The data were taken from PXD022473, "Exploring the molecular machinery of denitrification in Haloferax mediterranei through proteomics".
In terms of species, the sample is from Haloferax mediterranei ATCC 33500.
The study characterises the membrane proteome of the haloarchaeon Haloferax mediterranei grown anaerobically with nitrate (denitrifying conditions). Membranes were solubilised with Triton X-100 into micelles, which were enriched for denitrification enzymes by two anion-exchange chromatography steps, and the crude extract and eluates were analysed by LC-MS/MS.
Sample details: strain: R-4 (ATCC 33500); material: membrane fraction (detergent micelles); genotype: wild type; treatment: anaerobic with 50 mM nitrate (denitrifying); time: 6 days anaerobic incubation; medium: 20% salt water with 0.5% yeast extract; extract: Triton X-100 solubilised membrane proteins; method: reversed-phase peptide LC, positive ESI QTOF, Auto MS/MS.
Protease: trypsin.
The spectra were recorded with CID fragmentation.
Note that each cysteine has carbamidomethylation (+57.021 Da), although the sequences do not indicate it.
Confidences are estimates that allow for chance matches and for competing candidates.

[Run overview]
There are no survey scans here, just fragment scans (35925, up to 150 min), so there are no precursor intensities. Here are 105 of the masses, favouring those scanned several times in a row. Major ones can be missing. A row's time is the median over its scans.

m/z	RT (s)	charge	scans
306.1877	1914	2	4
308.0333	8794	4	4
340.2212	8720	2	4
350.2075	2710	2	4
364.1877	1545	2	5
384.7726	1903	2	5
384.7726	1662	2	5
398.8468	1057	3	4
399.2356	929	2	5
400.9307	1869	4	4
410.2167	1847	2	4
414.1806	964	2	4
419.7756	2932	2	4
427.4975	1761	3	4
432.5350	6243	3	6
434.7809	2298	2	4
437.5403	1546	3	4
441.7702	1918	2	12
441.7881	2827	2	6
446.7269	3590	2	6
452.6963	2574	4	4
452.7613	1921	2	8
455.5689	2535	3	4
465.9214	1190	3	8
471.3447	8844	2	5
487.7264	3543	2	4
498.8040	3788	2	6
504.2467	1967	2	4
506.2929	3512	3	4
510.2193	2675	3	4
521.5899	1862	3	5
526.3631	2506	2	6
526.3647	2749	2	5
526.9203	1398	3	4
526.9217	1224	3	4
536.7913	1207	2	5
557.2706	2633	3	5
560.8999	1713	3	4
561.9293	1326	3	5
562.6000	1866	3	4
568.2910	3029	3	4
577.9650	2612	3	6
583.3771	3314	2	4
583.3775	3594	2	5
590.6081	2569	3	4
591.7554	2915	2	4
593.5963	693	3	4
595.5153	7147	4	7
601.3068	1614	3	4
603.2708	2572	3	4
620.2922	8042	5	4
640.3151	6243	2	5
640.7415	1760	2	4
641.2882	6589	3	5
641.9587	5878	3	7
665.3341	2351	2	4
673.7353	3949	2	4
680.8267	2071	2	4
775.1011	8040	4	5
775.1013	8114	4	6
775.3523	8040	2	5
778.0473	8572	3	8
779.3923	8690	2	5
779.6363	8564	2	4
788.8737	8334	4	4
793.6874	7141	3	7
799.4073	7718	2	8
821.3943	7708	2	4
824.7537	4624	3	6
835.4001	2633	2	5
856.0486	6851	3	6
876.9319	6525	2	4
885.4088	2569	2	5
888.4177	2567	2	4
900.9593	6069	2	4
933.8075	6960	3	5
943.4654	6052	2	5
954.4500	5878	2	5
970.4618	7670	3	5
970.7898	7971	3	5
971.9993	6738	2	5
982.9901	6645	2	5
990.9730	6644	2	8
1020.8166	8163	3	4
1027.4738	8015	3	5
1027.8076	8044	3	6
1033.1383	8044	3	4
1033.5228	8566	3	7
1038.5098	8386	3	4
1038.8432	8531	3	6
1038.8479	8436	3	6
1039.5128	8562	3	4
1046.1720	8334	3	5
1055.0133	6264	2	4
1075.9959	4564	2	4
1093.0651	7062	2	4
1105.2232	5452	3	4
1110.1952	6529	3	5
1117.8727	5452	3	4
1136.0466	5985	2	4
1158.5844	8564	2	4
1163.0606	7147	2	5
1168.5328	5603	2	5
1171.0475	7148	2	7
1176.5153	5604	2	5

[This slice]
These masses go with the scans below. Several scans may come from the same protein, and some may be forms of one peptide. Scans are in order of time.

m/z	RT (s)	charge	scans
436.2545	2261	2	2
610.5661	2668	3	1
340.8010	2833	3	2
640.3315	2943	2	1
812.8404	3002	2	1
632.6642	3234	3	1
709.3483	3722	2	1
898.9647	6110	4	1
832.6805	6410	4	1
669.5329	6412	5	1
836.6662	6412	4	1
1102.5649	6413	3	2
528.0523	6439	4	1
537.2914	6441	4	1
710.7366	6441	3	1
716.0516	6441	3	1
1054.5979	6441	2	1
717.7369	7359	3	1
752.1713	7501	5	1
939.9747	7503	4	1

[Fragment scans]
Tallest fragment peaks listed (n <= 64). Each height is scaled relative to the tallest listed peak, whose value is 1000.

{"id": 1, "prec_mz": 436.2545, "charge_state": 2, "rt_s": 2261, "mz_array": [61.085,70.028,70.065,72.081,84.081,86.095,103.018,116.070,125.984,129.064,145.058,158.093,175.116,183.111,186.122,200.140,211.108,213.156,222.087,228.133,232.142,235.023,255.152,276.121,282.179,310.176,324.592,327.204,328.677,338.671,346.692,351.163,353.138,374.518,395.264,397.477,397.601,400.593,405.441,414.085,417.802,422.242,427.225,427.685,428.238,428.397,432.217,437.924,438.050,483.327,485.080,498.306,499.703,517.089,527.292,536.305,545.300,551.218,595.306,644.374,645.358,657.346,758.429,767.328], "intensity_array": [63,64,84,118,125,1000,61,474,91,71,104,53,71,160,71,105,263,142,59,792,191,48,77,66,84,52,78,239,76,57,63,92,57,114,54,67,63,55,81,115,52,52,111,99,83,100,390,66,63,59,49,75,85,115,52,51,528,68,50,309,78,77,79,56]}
Assignments: 175.116 -> y1+ +R, 232.142 -> y2+ +G, 432.217 -> y4+ +AE, 545.300 -> y5+ +L, 644.374 -> y6+ +V, 758.429 -> y7+ +N, 228.133 -> b2+ +LN, 327.204 -> b3+ +V, 158.093 -> y1-NH3+, 527.292 -> y5-H2O+, 211.108 -> b2-NH3+, 310.176 -> b3-NH3+, 200.140 -> a2+, 72.081 -> Imm-V, 86.095 -> Imm-L/I
Sequence: LNVLAEGR
Reliability: near certain, 99%
From: Adenosylhomocysteinase (sam1, I3R100)

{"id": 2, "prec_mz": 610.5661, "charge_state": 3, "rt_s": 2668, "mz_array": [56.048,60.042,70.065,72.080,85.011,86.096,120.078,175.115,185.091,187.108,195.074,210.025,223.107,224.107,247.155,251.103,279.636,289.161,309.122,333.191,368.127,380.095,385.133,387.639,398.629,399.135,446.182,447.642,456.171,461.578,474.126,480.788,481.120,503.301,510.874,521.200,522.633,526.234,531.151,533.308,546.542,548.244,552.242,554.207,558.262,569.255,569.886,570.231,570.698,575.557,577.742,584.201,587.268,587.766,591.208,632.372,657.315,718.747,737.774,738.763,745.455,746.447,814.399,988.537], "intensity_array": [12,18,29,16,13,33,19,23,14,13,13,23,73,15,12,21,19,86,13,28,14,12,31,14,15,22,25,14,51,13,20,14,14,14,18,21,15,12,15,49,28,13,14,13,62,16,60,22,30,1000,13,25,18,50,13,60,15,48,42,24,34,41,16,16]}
Assignments: none made
Sequence: none found
A peptide near this m/z would explain some peaks: ETDGAIVSISAR [z=2] - 533.308 -> y5+, 587.268 -> b6+, 632.372 -> y6+, 745.455 -> y7+, 988.537 -> y10+

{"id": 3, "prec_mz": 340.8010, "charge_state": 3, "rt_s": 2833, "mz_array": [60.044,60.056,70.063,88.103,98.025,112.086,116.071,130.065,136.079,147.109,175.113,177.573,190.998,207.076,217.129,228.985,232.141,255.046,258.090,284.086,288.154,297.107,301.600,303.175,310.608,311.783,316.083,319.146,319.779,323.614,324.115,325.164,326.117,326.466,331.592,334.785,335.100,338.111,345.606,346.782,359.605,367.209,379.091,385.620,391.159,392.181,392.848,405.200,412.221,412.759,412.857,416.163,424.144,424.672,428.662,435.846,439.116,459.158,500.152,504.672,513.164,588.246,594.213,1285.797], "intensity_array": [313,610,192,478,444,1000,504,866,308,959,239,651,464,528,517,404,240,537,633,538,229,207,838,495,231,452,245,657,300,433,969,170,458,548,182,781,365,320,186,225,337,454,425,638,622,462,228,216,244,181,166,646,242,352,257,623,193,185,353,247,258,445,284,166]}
Assignments: none made
Sequence: not identified

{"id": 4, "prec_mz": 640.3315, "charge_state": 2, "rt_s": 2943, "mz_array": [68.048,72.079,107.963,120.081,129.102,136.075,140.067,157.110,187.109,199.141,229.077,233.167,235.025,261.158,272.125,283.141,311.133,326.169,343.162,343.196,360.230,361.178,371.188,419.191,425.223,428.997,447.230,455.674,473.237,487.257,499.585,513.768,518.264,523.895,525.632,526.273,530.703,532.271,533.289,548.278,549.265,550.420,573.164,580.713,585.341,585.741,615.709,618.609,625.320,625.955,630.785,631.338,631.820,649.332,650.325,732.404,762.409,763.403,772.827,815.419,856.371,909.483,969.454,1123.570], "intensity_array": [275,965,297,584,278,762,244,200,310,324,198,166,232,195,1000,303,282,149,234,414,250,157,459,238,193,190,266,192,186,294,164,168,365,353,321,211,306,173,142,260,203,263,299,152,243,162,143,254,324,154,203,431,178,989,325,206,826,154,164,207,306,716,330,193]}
Assignments: 447.230 -> y4+, 548.278 -> y5+ +T, 649.332 -> y6+ +T, 762.409 -> y7+ +I, 909.483 -> y8+ +F, 1123.570 -> y10+ +DV, 272.125 -> b3+ +VGD, 371.188 -> b4+ +V, 518.264 -> b5+ +F, 631.338 -> b6+ +I, 732.404 -> b7+ +T, 157.110 -> y1-H2O+, 815.419 -> b8-H2O+, 129.102 -> a2+, 343.196 -> a4+, 631.820 -> precursor-NH3++, 233.167 -> int(FI-CO), 261.158 -> int(FI), 360.230 -> int(VFI), 419.191 -> int(GDVF), 72.079 -> Imm-V, 120.081 -> Imm-F
Sequence: VGDVFITTTGNR
Reliability: very likely, 90%
From: Adenosylhomocysteinase (sam1, I3R100)

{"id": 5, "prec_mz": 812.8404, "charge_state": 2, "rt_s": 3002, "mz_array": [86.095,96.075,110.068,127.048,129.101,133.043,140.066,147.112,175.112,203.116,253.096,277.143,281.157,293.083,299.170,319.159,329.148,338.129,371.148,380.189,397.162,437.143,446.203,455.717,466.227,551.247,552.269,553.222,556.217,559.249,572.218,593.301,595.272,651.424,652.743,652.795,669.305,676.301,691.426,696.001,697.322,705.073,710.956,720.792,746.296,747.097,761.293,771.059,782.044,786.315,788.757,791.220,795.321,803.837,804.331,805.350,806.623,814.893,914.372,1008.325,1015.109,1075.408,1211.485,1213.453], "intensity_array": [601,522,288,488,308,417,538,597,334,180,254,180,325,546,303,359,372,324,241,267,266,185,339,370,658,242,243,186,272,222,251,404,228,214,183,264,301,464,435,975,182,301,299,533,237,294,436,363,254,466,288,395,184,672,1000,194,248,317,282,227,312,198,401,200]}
Assignments: 147.112 -> y1+ +K, 319.159 -> y3+ +GD, 466.227 -> y4+ +F, 595.272 -> y5+ +E, 914.372 -> y8+ +GFD, 1211.485 -> y10+ +HC, 299.170 -> b3+ +NAL, 551.247 -> b5+ +DH, 129.101 -> y1-H2O+, 281.157 -> b3-H2O+, 803.837 -> precursor-H2O++, 804.331 -> precursor-NH3++, 86.095 -> Imm-L/I, 133.043 -> Imm-C(cam)
Sequence: NALDHCGFDEFGDK
Reliability: near certain, 99%
From: FMN reductase (ssuE1, I3R8J6)

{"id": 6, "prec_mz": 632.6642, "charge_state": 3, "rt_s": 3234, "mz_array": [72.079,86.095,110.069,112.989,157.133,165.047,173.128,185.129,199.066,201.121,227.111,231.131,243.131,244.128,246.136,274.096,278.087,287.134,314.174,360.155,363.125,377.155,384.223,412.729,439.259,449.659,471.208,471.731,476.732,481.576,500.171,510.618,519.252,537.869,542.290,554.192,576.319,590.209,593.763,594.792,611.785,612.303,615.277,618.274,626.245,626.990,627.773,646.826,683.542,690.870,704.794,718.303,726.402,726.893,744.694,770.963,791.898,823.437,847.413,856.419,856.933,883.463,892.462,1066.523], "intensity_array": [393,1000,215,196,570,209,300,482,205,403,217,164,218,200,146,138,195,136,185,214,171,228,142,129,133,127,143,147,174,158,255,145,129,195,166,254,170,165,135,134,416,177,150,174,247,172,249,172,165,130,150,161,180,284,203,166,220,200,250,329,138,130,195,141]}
Assignments: 823.437 -> y7+, 576.319 -> y10++ +ITN, 690.870 -> y12++ +TQ, 726.402 -> y13++ +A, 791.898 -> y14++ +M, 856.419 -> y15++ +E, 185.129 -> b2+ +LA, 314.174 -> b3+ +E, 847.413 -> y15-H2O++, 157.133 -> a2+, 626.990 -> precursor-NH3+++, 287.134 -> int(TNA), 86.095 -> Imm-L/I, 110.069 -> Imm-H
Sequence: LAEMATQITNAQLQAHR
Reliability: very likely, 90%
From: glutaryl-CoA dehydrogenase (ETF) (acd_1, I3R142)

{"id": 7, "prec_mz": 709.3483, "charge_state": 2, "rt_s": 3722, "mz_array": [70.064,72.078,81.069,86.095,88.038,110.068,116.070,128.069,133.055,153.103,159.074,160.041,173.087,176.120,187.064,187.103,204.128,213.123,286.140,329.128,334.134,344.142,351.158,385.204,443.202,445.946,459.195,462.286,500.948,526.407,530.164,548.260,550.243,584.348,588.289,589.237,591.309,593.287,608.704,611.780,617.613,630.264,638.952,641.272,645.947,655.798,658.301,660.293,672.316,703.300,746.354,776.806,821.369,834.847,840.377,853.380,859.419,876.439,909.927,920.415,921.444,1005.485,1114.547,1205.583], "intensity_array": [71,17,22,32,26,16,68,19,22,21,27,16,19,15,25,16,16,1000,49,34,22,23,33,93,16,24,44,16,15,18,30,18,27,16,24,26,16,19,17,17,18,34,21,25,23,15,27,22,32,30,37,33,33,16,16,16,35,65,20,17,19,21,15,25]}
Assignments: 116.070 -> y1+ +P, 213.123 -> y2+ +P, 286.140 -> b3+ +DAV, 385.204 -> b4+ +V, 876.439 -> b8+, 1005.485 -> b9+ +E, 1205.583 -> b11+ +AE, 853.380 -> y8-NH3+, 1114.547 -> y10-H2O+, 859.419 -> b8-NH3+, 88.038 -> a1+, 159.074 -> a2+, 70.064 -> Imm-P, 72.078 -> Imm-V, 86.095 -> Imm-L/I
Sequence: DAVVYTNIEAEPP
Reliability: near certain, 99%
From: FMN reductase (ssuE1, I3R8J6)

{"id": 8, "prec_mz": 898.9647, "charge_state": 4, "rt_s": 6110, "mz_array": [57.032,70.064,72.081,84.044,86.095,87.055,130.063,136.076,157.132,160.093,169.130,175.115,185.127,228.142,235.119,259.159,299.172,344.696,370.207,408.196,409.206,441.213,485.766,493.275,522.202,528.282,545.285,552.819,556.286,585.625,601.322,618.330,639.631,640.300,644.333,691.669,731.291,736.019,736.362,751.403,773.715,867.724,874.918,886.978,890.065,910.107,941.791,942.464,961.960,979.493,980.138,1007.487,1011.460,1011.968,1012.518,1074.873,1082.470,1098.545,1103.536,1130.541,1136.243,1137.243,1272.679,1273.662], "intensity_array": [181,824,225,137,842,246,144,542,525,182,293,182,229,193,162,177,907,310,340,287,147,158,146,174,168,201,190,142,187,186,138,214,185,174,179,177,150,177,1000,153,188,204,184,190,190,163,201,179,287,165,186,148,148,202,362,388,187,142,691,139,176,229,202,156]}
Assignments: 344.696 -> y5++, 874.918 -> y15++, 961.960 -> y17++ +SS, 1103.536 -> y20++ +PSV, 736.019 -> y20+++, 773.715 -> y21+++ +I, 941.791 -> y26+++, 979.493 -> y27+++ +L, 1012.518 -> y28+++ +V, 1136.243 -> y31+++ +NAW, 185.127 -> b2+ +AL, 299.172 -> b3+ +N, 370.207 -> b4+ +A, 556.286 -> b5+ +W, 601.322 -> b11++, 1272.679 -> b12+ +A, 751.403 -> b7-NH3+, 493.275 -> b9-NH3++, 157.132 -> a2+, 235.119 -> int(PH), 408.196 -> int(HQAA), 618.330 -> int(PHQAAI), 70.064 -> Imm-P, 72.081 -> Imm-V, 84.044 -> Imm-E-H2O, 86.095 -> Imm-L/I, 87.055 -> Imm-N
Sequence: ALNAWVLPHQAAIPSVSSAFEDGVIVDDDLRER with an M+2 precursor
Reliability: very likely, 90%
From: FMN reductase (ssuE1, I3R8J6)

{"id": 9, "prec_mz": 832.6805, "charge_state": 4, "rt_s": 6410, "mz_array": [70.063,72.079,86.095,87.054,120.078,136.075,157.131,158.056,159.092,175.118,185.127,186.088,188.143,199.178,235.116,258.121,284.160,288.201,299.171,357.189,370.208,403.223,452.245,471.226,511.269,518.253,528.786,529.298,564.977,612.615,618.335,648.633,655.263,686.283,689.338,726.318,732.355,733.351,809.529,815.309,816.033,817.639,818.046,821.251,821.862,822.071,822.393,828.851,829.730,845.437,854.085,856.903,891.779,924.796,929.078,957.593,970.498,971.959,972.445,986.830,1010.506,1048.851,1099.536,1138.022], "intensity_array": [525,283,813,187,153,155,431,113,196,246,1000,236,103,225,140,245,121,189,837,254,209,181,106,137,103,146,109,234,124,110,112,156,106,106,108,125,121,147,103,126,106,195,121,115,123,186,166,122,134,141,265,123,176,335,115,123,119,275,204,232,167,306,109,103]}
Assignments: 175.118 -> y1+ +R, 288.201 -> y2+ +L, 403.223 -> y3+ +D, 518.253 -> y4+ +D, 732.355 -> y6+ +VD, 845.437 -> y7+ +I, 971.959 -> y18++, 1099.536 -> y21++ +AAI, 854.085 -> y24+++ +PHQ, 891.779 -> y25+++ +L, 924.796 -> y26+++ +V, 986.830 -> y27+++ +W, 1010.506 -> y28+++ +A, 185.127 -> b2+ +AL, 299.171 -> b3+ +N, 370.208 -> b4+ +A, 821.862 -> y15-NH3++, 157.131 -> a2+, 186.088 -> int(NA), 258.121 -> int(AW), 284.160 -> int(PSV), 357.189 -> int(AWV), 618.335 -> int(PHQAAI), 70.063 -> Imm-P, 72.079 -> Imm-V, 86.095 -> Imm-L/I, 87.054 -> Imm-N, 120.078 -> Imm-F, 159.092 -> Imm-W
Sequence: ALNAWVLPHQAAIPSVSSAFEDGVIVDDDLR + a sodium ion in place of a proton (+21.982 Da) (site open)
Reliability: toss-up, 40%
Other contenders: anything else (toss-up, 60%)
From: FMN reductase (ssuE1, I3R8J6), if the peptide is right

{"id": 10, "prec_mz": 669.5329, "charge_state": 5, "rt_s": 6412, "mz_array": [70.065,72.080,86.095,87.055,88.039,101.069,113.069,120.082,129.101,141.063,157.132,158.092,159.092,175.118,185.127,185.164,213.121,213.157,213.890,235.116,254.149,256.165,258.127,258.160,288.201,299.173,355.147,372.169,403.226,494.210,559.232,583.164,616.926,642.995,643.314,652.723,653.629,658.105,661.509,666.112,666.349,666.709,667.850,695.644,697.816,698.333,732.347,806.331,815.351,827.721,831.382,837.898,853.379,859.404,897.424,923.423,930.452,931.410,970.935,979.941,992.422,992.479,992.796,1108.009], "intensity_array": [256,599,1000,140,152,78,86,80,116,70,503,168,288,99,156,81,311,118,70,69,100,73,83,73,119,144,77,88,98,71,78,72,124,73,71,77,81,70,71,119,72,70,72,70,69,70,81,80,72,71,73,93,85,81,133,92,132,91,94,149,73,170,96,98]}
Assignments: 175.118 -> y1+ +R, 288.201 -> y2+ +L, 403.226 -> y3+ +D, 732.347 -> y6+ +VDD, 931.410 -> y17++, 979.941 -> y18++ +P, 859.404 -> y24+++, 185.127 -> b2+ +AL, 299.173 -> b3+ +N, 158.092 -> y1-NH3+, 970.935 -> y18-H2O++, 157.132 -> a2+, 666.112 -> precursor-NH3^5, 185.164 -> int(VL-CO), 213.157 -> int(VL), 235.116 -> int(PH), 256.165 -> int(AAI), 70.065 -> Imm-P, 72.080 -> Imm-V, 86.095 -> Imm-L/I, 87.055 -> Imm-N, 88.039 -> Imm-D, 101.069 -> Imm-Q, 120.082 -> Imm-F, 159.092 -> Imm-W
Sequence: ALNAWVLPHQAAIPSVSSAFEDGVIVDDDLR plus a calcium ion in place of two protons (+37.947 Da), site not determined
Reliability: toss-up, 40%
Other contenders: anything else (toss-up, 60%)
From: FMN reductase (ssuE1, I3R8J6), if the peptide is right

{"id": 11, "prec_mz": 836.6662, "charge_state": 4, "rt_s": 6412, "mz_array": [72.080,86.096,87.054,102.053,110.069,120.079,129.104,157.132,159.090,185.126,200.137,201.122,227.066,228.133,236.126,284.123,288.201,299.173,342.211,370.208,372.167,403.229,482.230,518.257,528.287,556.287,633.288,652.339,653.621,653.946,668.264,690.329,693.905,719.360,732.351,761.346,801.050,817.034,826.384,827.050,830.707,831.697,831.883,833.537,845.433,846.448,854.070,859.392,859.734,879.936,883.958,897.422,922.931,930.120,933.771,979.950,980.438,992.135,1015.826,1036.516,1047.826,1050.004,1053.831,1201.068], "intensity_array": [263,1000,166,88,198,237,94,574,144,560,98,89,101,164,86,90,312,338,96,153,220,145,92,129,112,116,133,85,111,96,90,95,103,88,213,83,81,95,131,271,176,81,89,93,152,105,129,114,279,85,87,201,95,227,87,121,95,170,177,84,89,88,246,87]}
Assignments: 288.201 -> y2+ +LR, 403.229 -> y3+ +D, 518.257 -> y4+ +D, 633.288 -> y5+ +D, 732.351 -> y6+ +V, 845.433 -> y7+ +I, 979.950 -> y18++, 827.050 -> y23+++, 859.392 -> y24+++ +P, 930.120 -> y26+++ +VL, 992.135 -> y27+++ +W, 1015.826 -> y28+++ +A, 1053.831 -> y29+++ +N, 185.126 -> b2+ +AL, 299.173 -> b3+ +N, 370.208 -> b4+ +A, 556.287 -> b5+ +W, 157.132 -> a2+, 342.211 -> a4+, 200.137 -> int(LN-CO), 228.133 -> int(LN), 372.167 -> int(NAW), 72.080 -> Imm-V, 86.096 -> Imm-L/I, 87.054 -> Imm-N, 110.069 -> Imm-H, 120.079 -> Imm-F, 159.090 -> Imm-W, 859.734 -> y24+++ M+1
Sequence: ALNAWVLPHQAAIPSVSSAFEDGVIVDDDLR, carrying a potassium ion in place of a proton (+37.956 Da) at an undetermined site
Reliability: toss-up, 40%
Other contenders: anything else (toss-up, 60%)
From: FMN reductase (ssuE1, I3R8J6), if the peptide is right

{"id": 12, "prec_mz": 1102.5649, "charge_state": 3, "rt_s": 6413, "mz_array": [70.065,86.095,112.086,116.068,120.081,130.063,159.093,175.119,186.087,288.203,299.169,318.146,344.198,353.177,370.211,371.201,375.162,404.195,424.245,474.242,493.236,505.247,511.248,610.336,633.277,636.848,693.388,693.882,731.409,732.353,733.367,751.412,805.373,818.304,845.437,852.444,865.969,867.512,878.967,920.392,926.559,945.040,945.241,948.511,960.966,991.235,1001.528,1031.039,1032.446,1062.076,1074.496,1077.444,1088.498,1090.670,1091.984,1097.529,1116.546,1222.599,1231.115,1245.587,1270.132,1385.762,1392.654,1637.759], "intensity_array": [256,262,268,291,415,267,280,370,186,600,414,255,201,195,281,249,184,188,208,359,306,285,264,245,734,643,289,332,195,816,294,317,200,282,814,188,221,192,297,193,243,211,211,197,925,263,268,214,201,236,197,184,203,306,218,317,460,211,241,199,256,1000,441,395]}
Assignments: 175.119 -> y1+ +R, 288.203 -> y2+ +L, 633.277 -> y5+ +DDD, 732.353 -> y6+ +V, 845.437 -> y7+ +I, 1001.528 -> y9+ +GV, 1116.546 -> y10+ +D, 1245.587 -> y11+ +E, 1392.654 -> y12+ +F, 1637.759 -> y15+ +SSA, 960.966 -> y18++ +PSV, 299.169 -> b3+ +ALN, 370.211 -> b4+ +A, 636.848 -> b12++, 1385.762 -> b13+ +I, 693.388 -> b13++, 1031.039 -> b20++, 1231.115 -> b24++, 353.177 -> b4-NH3+, 751.412 -> b7-NH3+, 948.511 -> b19-H2O++, 1222.599 -> b24-NH3++, 186.087 -> int(NA), 505.247 -> int(PHQAA), 70.065 -> Imm-P, 86.095 -> Imm-L/I, 112.086 -> Imm-R-NH3, 120.081 -> Imm-F, 159.093 -> Imm-W
Sequence: ALNAWVLPHQAAIPSVSSAFEDGVIVDDDLR
Reliability: very likely, 90%
From: FMN reductase (ssuE1, I3R8J6)

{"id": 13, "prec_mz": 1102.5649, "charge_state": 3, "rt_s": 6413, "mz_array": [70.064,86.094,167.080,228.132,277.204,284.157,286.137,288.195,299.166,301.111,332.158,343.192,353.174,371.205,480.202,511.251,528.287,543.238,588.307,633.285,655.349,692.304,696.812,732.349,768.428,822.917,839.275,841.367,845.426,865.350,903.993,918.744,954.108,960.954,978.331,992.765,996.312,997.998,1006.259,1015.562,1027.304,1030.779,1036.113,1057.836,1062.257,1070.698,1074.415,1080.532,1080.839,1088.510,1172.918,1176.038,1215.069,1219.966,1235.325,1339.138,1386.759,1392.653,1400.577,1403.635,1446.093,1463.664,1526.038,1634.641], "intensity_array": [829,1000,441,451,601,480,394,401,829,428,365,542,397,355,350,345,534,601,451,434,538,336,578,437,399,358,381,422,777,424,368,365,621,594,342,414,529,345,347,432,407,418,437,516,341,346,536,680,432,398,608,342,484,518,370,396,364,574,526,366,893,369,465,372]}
Same precursor as scan 12 and at about the same time. Shared peaks include that scan's b3+, y2+, y5+, y6+, y7+, y12+ and y18++.
Assignments: 288.195 -> y2+ +LR, 633.285 -> y5+ +DDD, 732.349 -> y6+ +V, 845.426 -> y7+ +I, 1392.653 -> y12+, 1463.664 -> y13+ +A, 960.954 -> y18++, 1088.510 -> y21++ +AAI, 299.166 -> b3+ +ALN, 655.349 -> b6+ +AWV, 768.428 -> b7+ +L, 353.174 -> b4-NH3+, 284.157 -> int(PSV), 70.064 -> Imm-P, 86.094 -> Imm-L/I
Sequence: ALNAWVLPHQAAIPSVSSAFEDGVIVDDDLR
Reliability: very likely, 90%
From: FMN reductase (ssuE1, I3R8J6)

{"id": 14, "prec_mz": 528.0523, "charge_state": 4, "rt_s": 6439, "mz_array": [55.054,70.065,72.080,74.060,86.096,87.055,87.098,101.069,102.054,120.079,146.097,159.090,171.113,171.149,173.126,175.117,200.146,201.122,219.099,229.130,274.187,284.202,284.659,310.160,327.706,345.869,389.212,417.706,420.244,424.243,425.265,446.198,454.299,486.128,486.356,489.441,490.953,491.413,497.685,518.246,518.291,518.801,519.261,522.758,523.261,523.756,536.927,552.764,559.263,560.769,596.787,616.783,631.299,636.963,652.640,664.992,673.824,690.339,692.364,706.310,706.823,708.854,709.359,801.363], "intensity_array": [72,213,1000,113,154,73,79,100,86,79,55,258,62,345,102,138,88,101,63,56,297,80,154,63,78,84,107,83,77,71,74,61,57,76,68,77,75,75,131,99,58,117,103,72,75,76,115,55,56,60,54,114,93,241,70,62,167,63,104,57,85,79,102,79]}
Assignments: none made
Sequence: no reliable match

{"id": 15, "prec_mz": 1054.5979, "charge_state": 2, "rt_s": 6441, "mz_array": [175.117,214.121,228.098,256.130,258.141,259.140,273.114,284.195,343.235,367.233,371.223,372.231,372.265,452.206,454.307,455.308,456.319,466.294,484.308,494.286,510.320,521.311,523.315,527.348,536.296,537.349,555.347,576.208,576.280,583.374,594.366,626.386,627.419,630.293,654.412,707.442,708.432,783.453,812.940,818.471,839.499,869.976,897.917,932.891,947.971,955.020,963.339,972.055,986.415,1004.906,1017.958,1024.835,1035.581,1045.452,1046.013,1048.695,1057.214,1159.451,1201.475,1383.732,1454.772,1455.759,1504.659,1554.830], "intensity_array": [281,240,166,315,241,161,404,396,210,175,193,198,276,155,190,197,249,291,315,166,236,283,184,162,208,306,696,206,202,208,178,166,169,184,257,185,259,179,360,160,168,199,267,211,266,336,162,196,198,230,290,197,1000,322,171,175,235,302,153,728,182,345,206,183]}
Assignments: 175.117 -> y1+ +R, 1035.581 -> y9+, 1383.732 -> y13+, 1454.772 -> y14+ +A, 812.940 -> y16++ +AV, 258.141 -> b3+ +TVG, 371.223 -> b4+ +L, 484.308 -> b5+ +L, 555.347 -> b6+ +A, 654.412 -> b7+ +V, 839.499 -> b10+ +AGG, 536.296 -> y4-H2O+, 466.294 -> b5-H2O+, 537.349 -> b6-H2O+, 707.442 -> b8-H2O+, 527.348 -> a6+, 284.195 -> int(GLL)
Sequence: TVGLLAVAGGSFPVTALEHLR
Reliability: very likely, 90%
From: FMN reductase (ssuE1, I3R8J6)

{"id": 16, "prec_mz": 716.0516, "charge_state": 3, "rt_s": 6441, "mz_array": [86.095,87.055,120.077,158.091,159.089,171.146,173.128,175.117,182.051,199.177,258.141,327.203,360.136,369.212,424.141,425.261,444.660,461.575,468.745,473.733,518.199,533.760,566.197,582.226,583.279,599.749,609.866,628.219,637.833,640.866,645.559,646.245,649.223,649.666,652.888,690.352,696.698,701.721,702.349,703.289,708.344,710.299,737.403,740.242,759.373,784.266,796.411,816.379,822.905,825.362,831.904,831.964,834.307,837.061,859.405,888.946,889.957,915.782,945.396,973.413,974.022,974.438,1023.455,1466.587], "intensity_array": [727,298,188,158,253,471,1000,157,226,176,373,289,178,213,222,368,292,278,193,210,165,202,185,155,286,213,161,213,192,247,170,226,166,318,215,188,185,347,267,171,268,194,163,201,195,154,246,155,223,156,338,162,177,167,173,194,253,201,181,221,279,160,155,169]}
Assignments: none made
Sequence: none found

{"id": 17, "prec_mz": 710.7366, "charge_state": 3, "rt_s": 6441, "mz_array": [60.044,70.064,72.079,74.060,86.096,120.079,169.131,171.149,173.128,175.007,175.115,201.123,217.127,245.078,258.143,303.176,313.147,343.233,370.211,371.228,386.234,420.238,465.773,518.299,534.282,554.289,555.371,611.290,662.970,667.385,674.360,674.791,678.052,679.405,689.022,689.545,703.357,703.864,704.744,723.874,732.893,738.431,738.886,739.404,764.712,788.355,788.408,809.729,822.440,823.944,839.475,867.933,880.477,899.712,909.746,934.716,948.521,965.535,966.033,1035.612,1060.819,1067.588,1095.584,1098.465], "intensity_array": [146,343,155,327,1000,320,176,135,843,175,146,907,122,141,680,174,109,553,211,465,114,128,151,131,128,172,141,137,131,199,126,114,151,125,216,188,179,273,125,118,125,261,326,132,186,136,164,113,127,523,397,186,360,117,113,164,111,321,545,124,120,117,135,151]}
Assignments: none made
Sequence: unknown

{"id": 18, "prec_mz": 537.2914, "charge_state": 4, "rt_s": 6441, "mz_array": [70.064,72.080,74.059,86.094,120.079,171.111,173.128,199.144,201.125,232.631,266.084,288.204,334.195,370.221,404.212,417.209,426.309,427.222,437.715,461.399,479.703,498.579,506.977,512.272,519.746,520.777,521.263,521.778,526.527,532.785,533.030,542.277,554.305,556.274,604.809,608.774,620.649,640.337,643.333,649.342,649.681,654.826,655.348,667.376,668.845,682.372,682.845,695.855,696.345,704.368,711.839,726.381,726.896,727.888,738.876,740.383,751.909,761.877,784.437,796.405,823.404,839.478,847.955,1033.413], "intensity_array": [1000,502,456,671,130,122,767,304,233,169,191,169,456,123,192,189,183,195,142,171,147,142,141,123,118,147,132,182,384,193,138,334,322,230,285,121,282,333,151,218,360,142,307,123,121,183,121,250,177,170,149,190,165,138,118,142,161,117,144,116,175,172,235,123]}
Assignments: none made
Sequence: unassigned

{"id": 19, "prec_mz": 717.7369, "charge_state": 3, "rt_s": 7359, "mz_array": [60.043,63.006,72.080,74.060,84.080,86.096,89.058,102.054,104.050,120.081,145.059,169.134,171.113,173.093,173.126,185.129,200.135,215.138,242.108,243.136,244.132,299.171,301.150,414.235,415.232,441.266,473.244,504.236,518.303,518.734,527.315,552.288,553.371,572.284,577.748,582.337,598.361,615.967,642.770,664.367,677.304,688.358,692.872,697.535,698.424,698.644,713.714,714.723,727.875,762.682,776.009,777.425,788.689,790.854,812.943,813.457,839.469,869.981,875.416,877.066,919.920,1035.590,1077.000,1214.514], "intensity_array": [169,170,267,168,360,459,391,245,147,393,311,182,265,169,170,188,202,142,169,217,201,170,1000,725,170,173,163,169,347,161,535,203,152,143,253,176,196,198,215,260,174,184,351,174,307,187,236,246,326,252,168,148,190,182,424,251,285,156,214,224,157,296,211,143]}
Assignments: 839.469 -> y7+, 1035.590 -> y9+ +PV, 518.303 -> y9++, 777.425 -> y15++, 812.943 -> y16++ +A, 145.059 -> b1+ +[Carbamyl]-T, 244.132 -> b2+ +V, 301.150 -> b3+ +G, 414.235 -> b4+ +L, 527.315 -> b5+ +L, 598.361 -> b6+ +A, 299.171 -> int(AVAG), 72.080 -> Imm-V, 74.060 -> Imm-T, 86.096 -> Imm-L/I, 102.054 -> Imm-E, 120.081 -> Imm-F
Sequence: [Carbamyl]-TVGLLAVAGGSFPVTALEHLR
Reliability: toss-up, 40%
Other contenders: anything else (toss-up, 60%)
From: FMN reductase (ssuE1, I3R8J6), if the peptide is right

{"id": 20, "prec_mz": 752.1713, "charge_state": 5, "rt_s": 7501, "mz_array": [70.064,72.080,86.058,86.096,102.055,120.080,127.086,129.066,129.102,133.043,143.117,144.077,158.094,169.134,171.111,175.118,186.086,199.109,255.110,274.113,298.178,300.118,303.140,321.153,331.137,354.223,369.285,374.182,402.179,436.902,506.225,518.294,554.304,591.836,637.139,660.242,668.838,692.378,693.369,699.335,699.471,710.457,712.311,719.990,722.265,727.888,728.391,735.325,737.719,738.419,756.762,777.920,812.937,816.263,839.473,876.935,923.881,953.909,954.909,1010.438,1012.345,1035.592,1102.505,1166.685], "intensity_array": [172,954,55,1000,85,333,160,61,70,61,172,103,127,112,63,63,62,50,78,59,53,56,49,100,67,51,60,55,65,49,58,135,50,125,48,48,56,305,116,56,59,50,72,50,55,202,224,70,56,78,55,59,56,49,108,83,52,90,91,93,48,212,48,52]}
Assignments: none made
Sequence: unassigned

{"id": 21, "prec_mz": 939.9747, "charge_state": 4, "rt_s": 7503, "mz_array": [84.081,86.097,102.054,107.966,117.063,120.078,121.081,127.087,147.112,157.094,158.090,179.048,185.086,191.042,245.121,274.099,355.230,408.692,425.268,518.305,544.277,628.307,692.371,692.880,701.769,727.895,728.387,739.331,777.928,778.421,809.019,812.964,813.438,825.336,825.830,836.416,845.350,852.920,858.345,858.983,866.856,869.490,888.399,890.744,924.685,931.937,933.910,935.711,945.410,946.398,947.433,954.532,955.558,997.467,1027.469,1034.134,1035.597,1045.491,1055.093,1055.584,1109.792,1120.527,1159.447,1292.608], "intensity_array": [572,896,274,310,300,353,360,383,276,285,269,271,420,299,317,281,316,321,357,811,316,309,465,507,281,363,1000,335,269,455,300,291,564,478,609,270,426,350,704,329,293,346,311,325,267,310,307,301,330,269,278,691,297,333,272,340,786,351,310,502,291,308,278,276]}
Assignments: 425.268 -> y3+ +HLR, 1035.597 -> y9+, 518.305 -> y9++, 692.371 -> y13++, 727.895 -> y14++ +A, 869.490 -> y17++ +LAV, 954.532 -> y19++ +GL, 1159.447 -> b10+, 825.336 -> b14++, 866.856 -> b15-H2O++, 945.410 -> b17-NH3++, 158.090 -> a2+, 935.711 -> precursor-NH3++++, 86.097 -> Imm-L/I, 102.054 -> Imm-E, 120.078 -> Imm-F, 825.830 -> b14++ M+1
Sequence: NALDHCGFDEFGDK[Carbamyl]TVGLLAVAGGSFPVTALEHLR
Reliability: long shot, 25%
Other contenders: [Carbamyl]-NALDHCGFDEFGDKTVGLLAVAGGSFPVTALEHLR (long shot, 10%); anything else (likely, 65%)
From: FMN reductase (ssuE1, I3R8J6), if the peptide is right

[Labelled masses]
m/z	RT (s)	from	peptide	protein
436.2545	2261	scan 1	LNVLAEGR	sam1
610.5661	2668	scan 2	unlabelled	-
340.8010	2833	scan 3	unlabelled	-
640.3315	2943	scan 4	VGDVFITTTGNR	sam1
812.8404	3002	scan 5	NALDHCGFDEFGDK	ssuE1
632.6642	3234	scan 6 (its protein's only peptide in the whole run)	LAEMATQITNAQLQAHR	glutaryl-CoA dehydrogenase (ETF) (I3R142) (rests on one peptide)
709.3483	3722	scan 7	DAVVYTNIEAEPP	ssuE1
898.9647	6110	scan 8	ALNAWVLPHQAAIPSVSSAFEDGVIVDDDLRER with an M+2 precursor	ssuE1
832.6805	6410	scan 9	ALNAWVLPHQAAIPSVSSAFEDGVIVDDDLR + a sodium ion in place of a proton (+21.982 Da) (site open) (only a guess)	ssuE1, if the peptide is right
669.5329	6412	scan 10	ALNAWVLPHQAAIPSVSSAFEDGVIVDDDLR + a calcium ion in place of two protons (+37.947 Da) (site open) (only a guess)	ssuE1, if the peptide is right
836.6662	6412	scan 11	ALNAWVLPHQAAIPSVSSAFEDGVIVDDDLR with a potassium ion in place of a proton (+37.956 Da) (unlocalised) (only a guess)	ssuE1, if the peptide is right
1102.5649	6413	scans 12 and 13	ALNAWVLPHQAAIPSVSSAFEDGVIVDDDLR	ssuE1
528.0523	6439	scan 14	unlabelled	-
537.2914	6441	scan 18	unlabelled	-
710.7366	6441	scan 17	unlabelled	-
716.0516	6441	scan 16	unlabelled	-
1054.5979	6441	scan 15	TVGLLAVAGGSFPVTALEHLR	ssuE1
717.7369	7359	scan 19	[Carbamyl]-TVGLLAVAGGSFPVTALEHLR (only a guess)	ssuE1, if the peptide is right
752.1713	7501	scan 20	unlabelled	-
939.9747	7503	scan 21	NALDHCGFDEFGDK[Carbamyl]TVGLLAVAGGSFPVTALEHLR (only a guess)	ssuE1, if the peptide is right

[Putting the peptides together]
- Scans 1 and 4: 2 peptides of Adenosylhomocysteinase (sam1, I3R100). These scans cover residues 270-281 and 338-345 of its 428 residues.
- Scans 5, 7, 8, 12, 13 and 15: 5 peptides of FMN reductase (ssuE1, I3R8J6). These scans cover residues 90-124, 129-161 and 168-180 of its 192 residues. Scans 9, 10, 11, 19 and 21 may belong here too.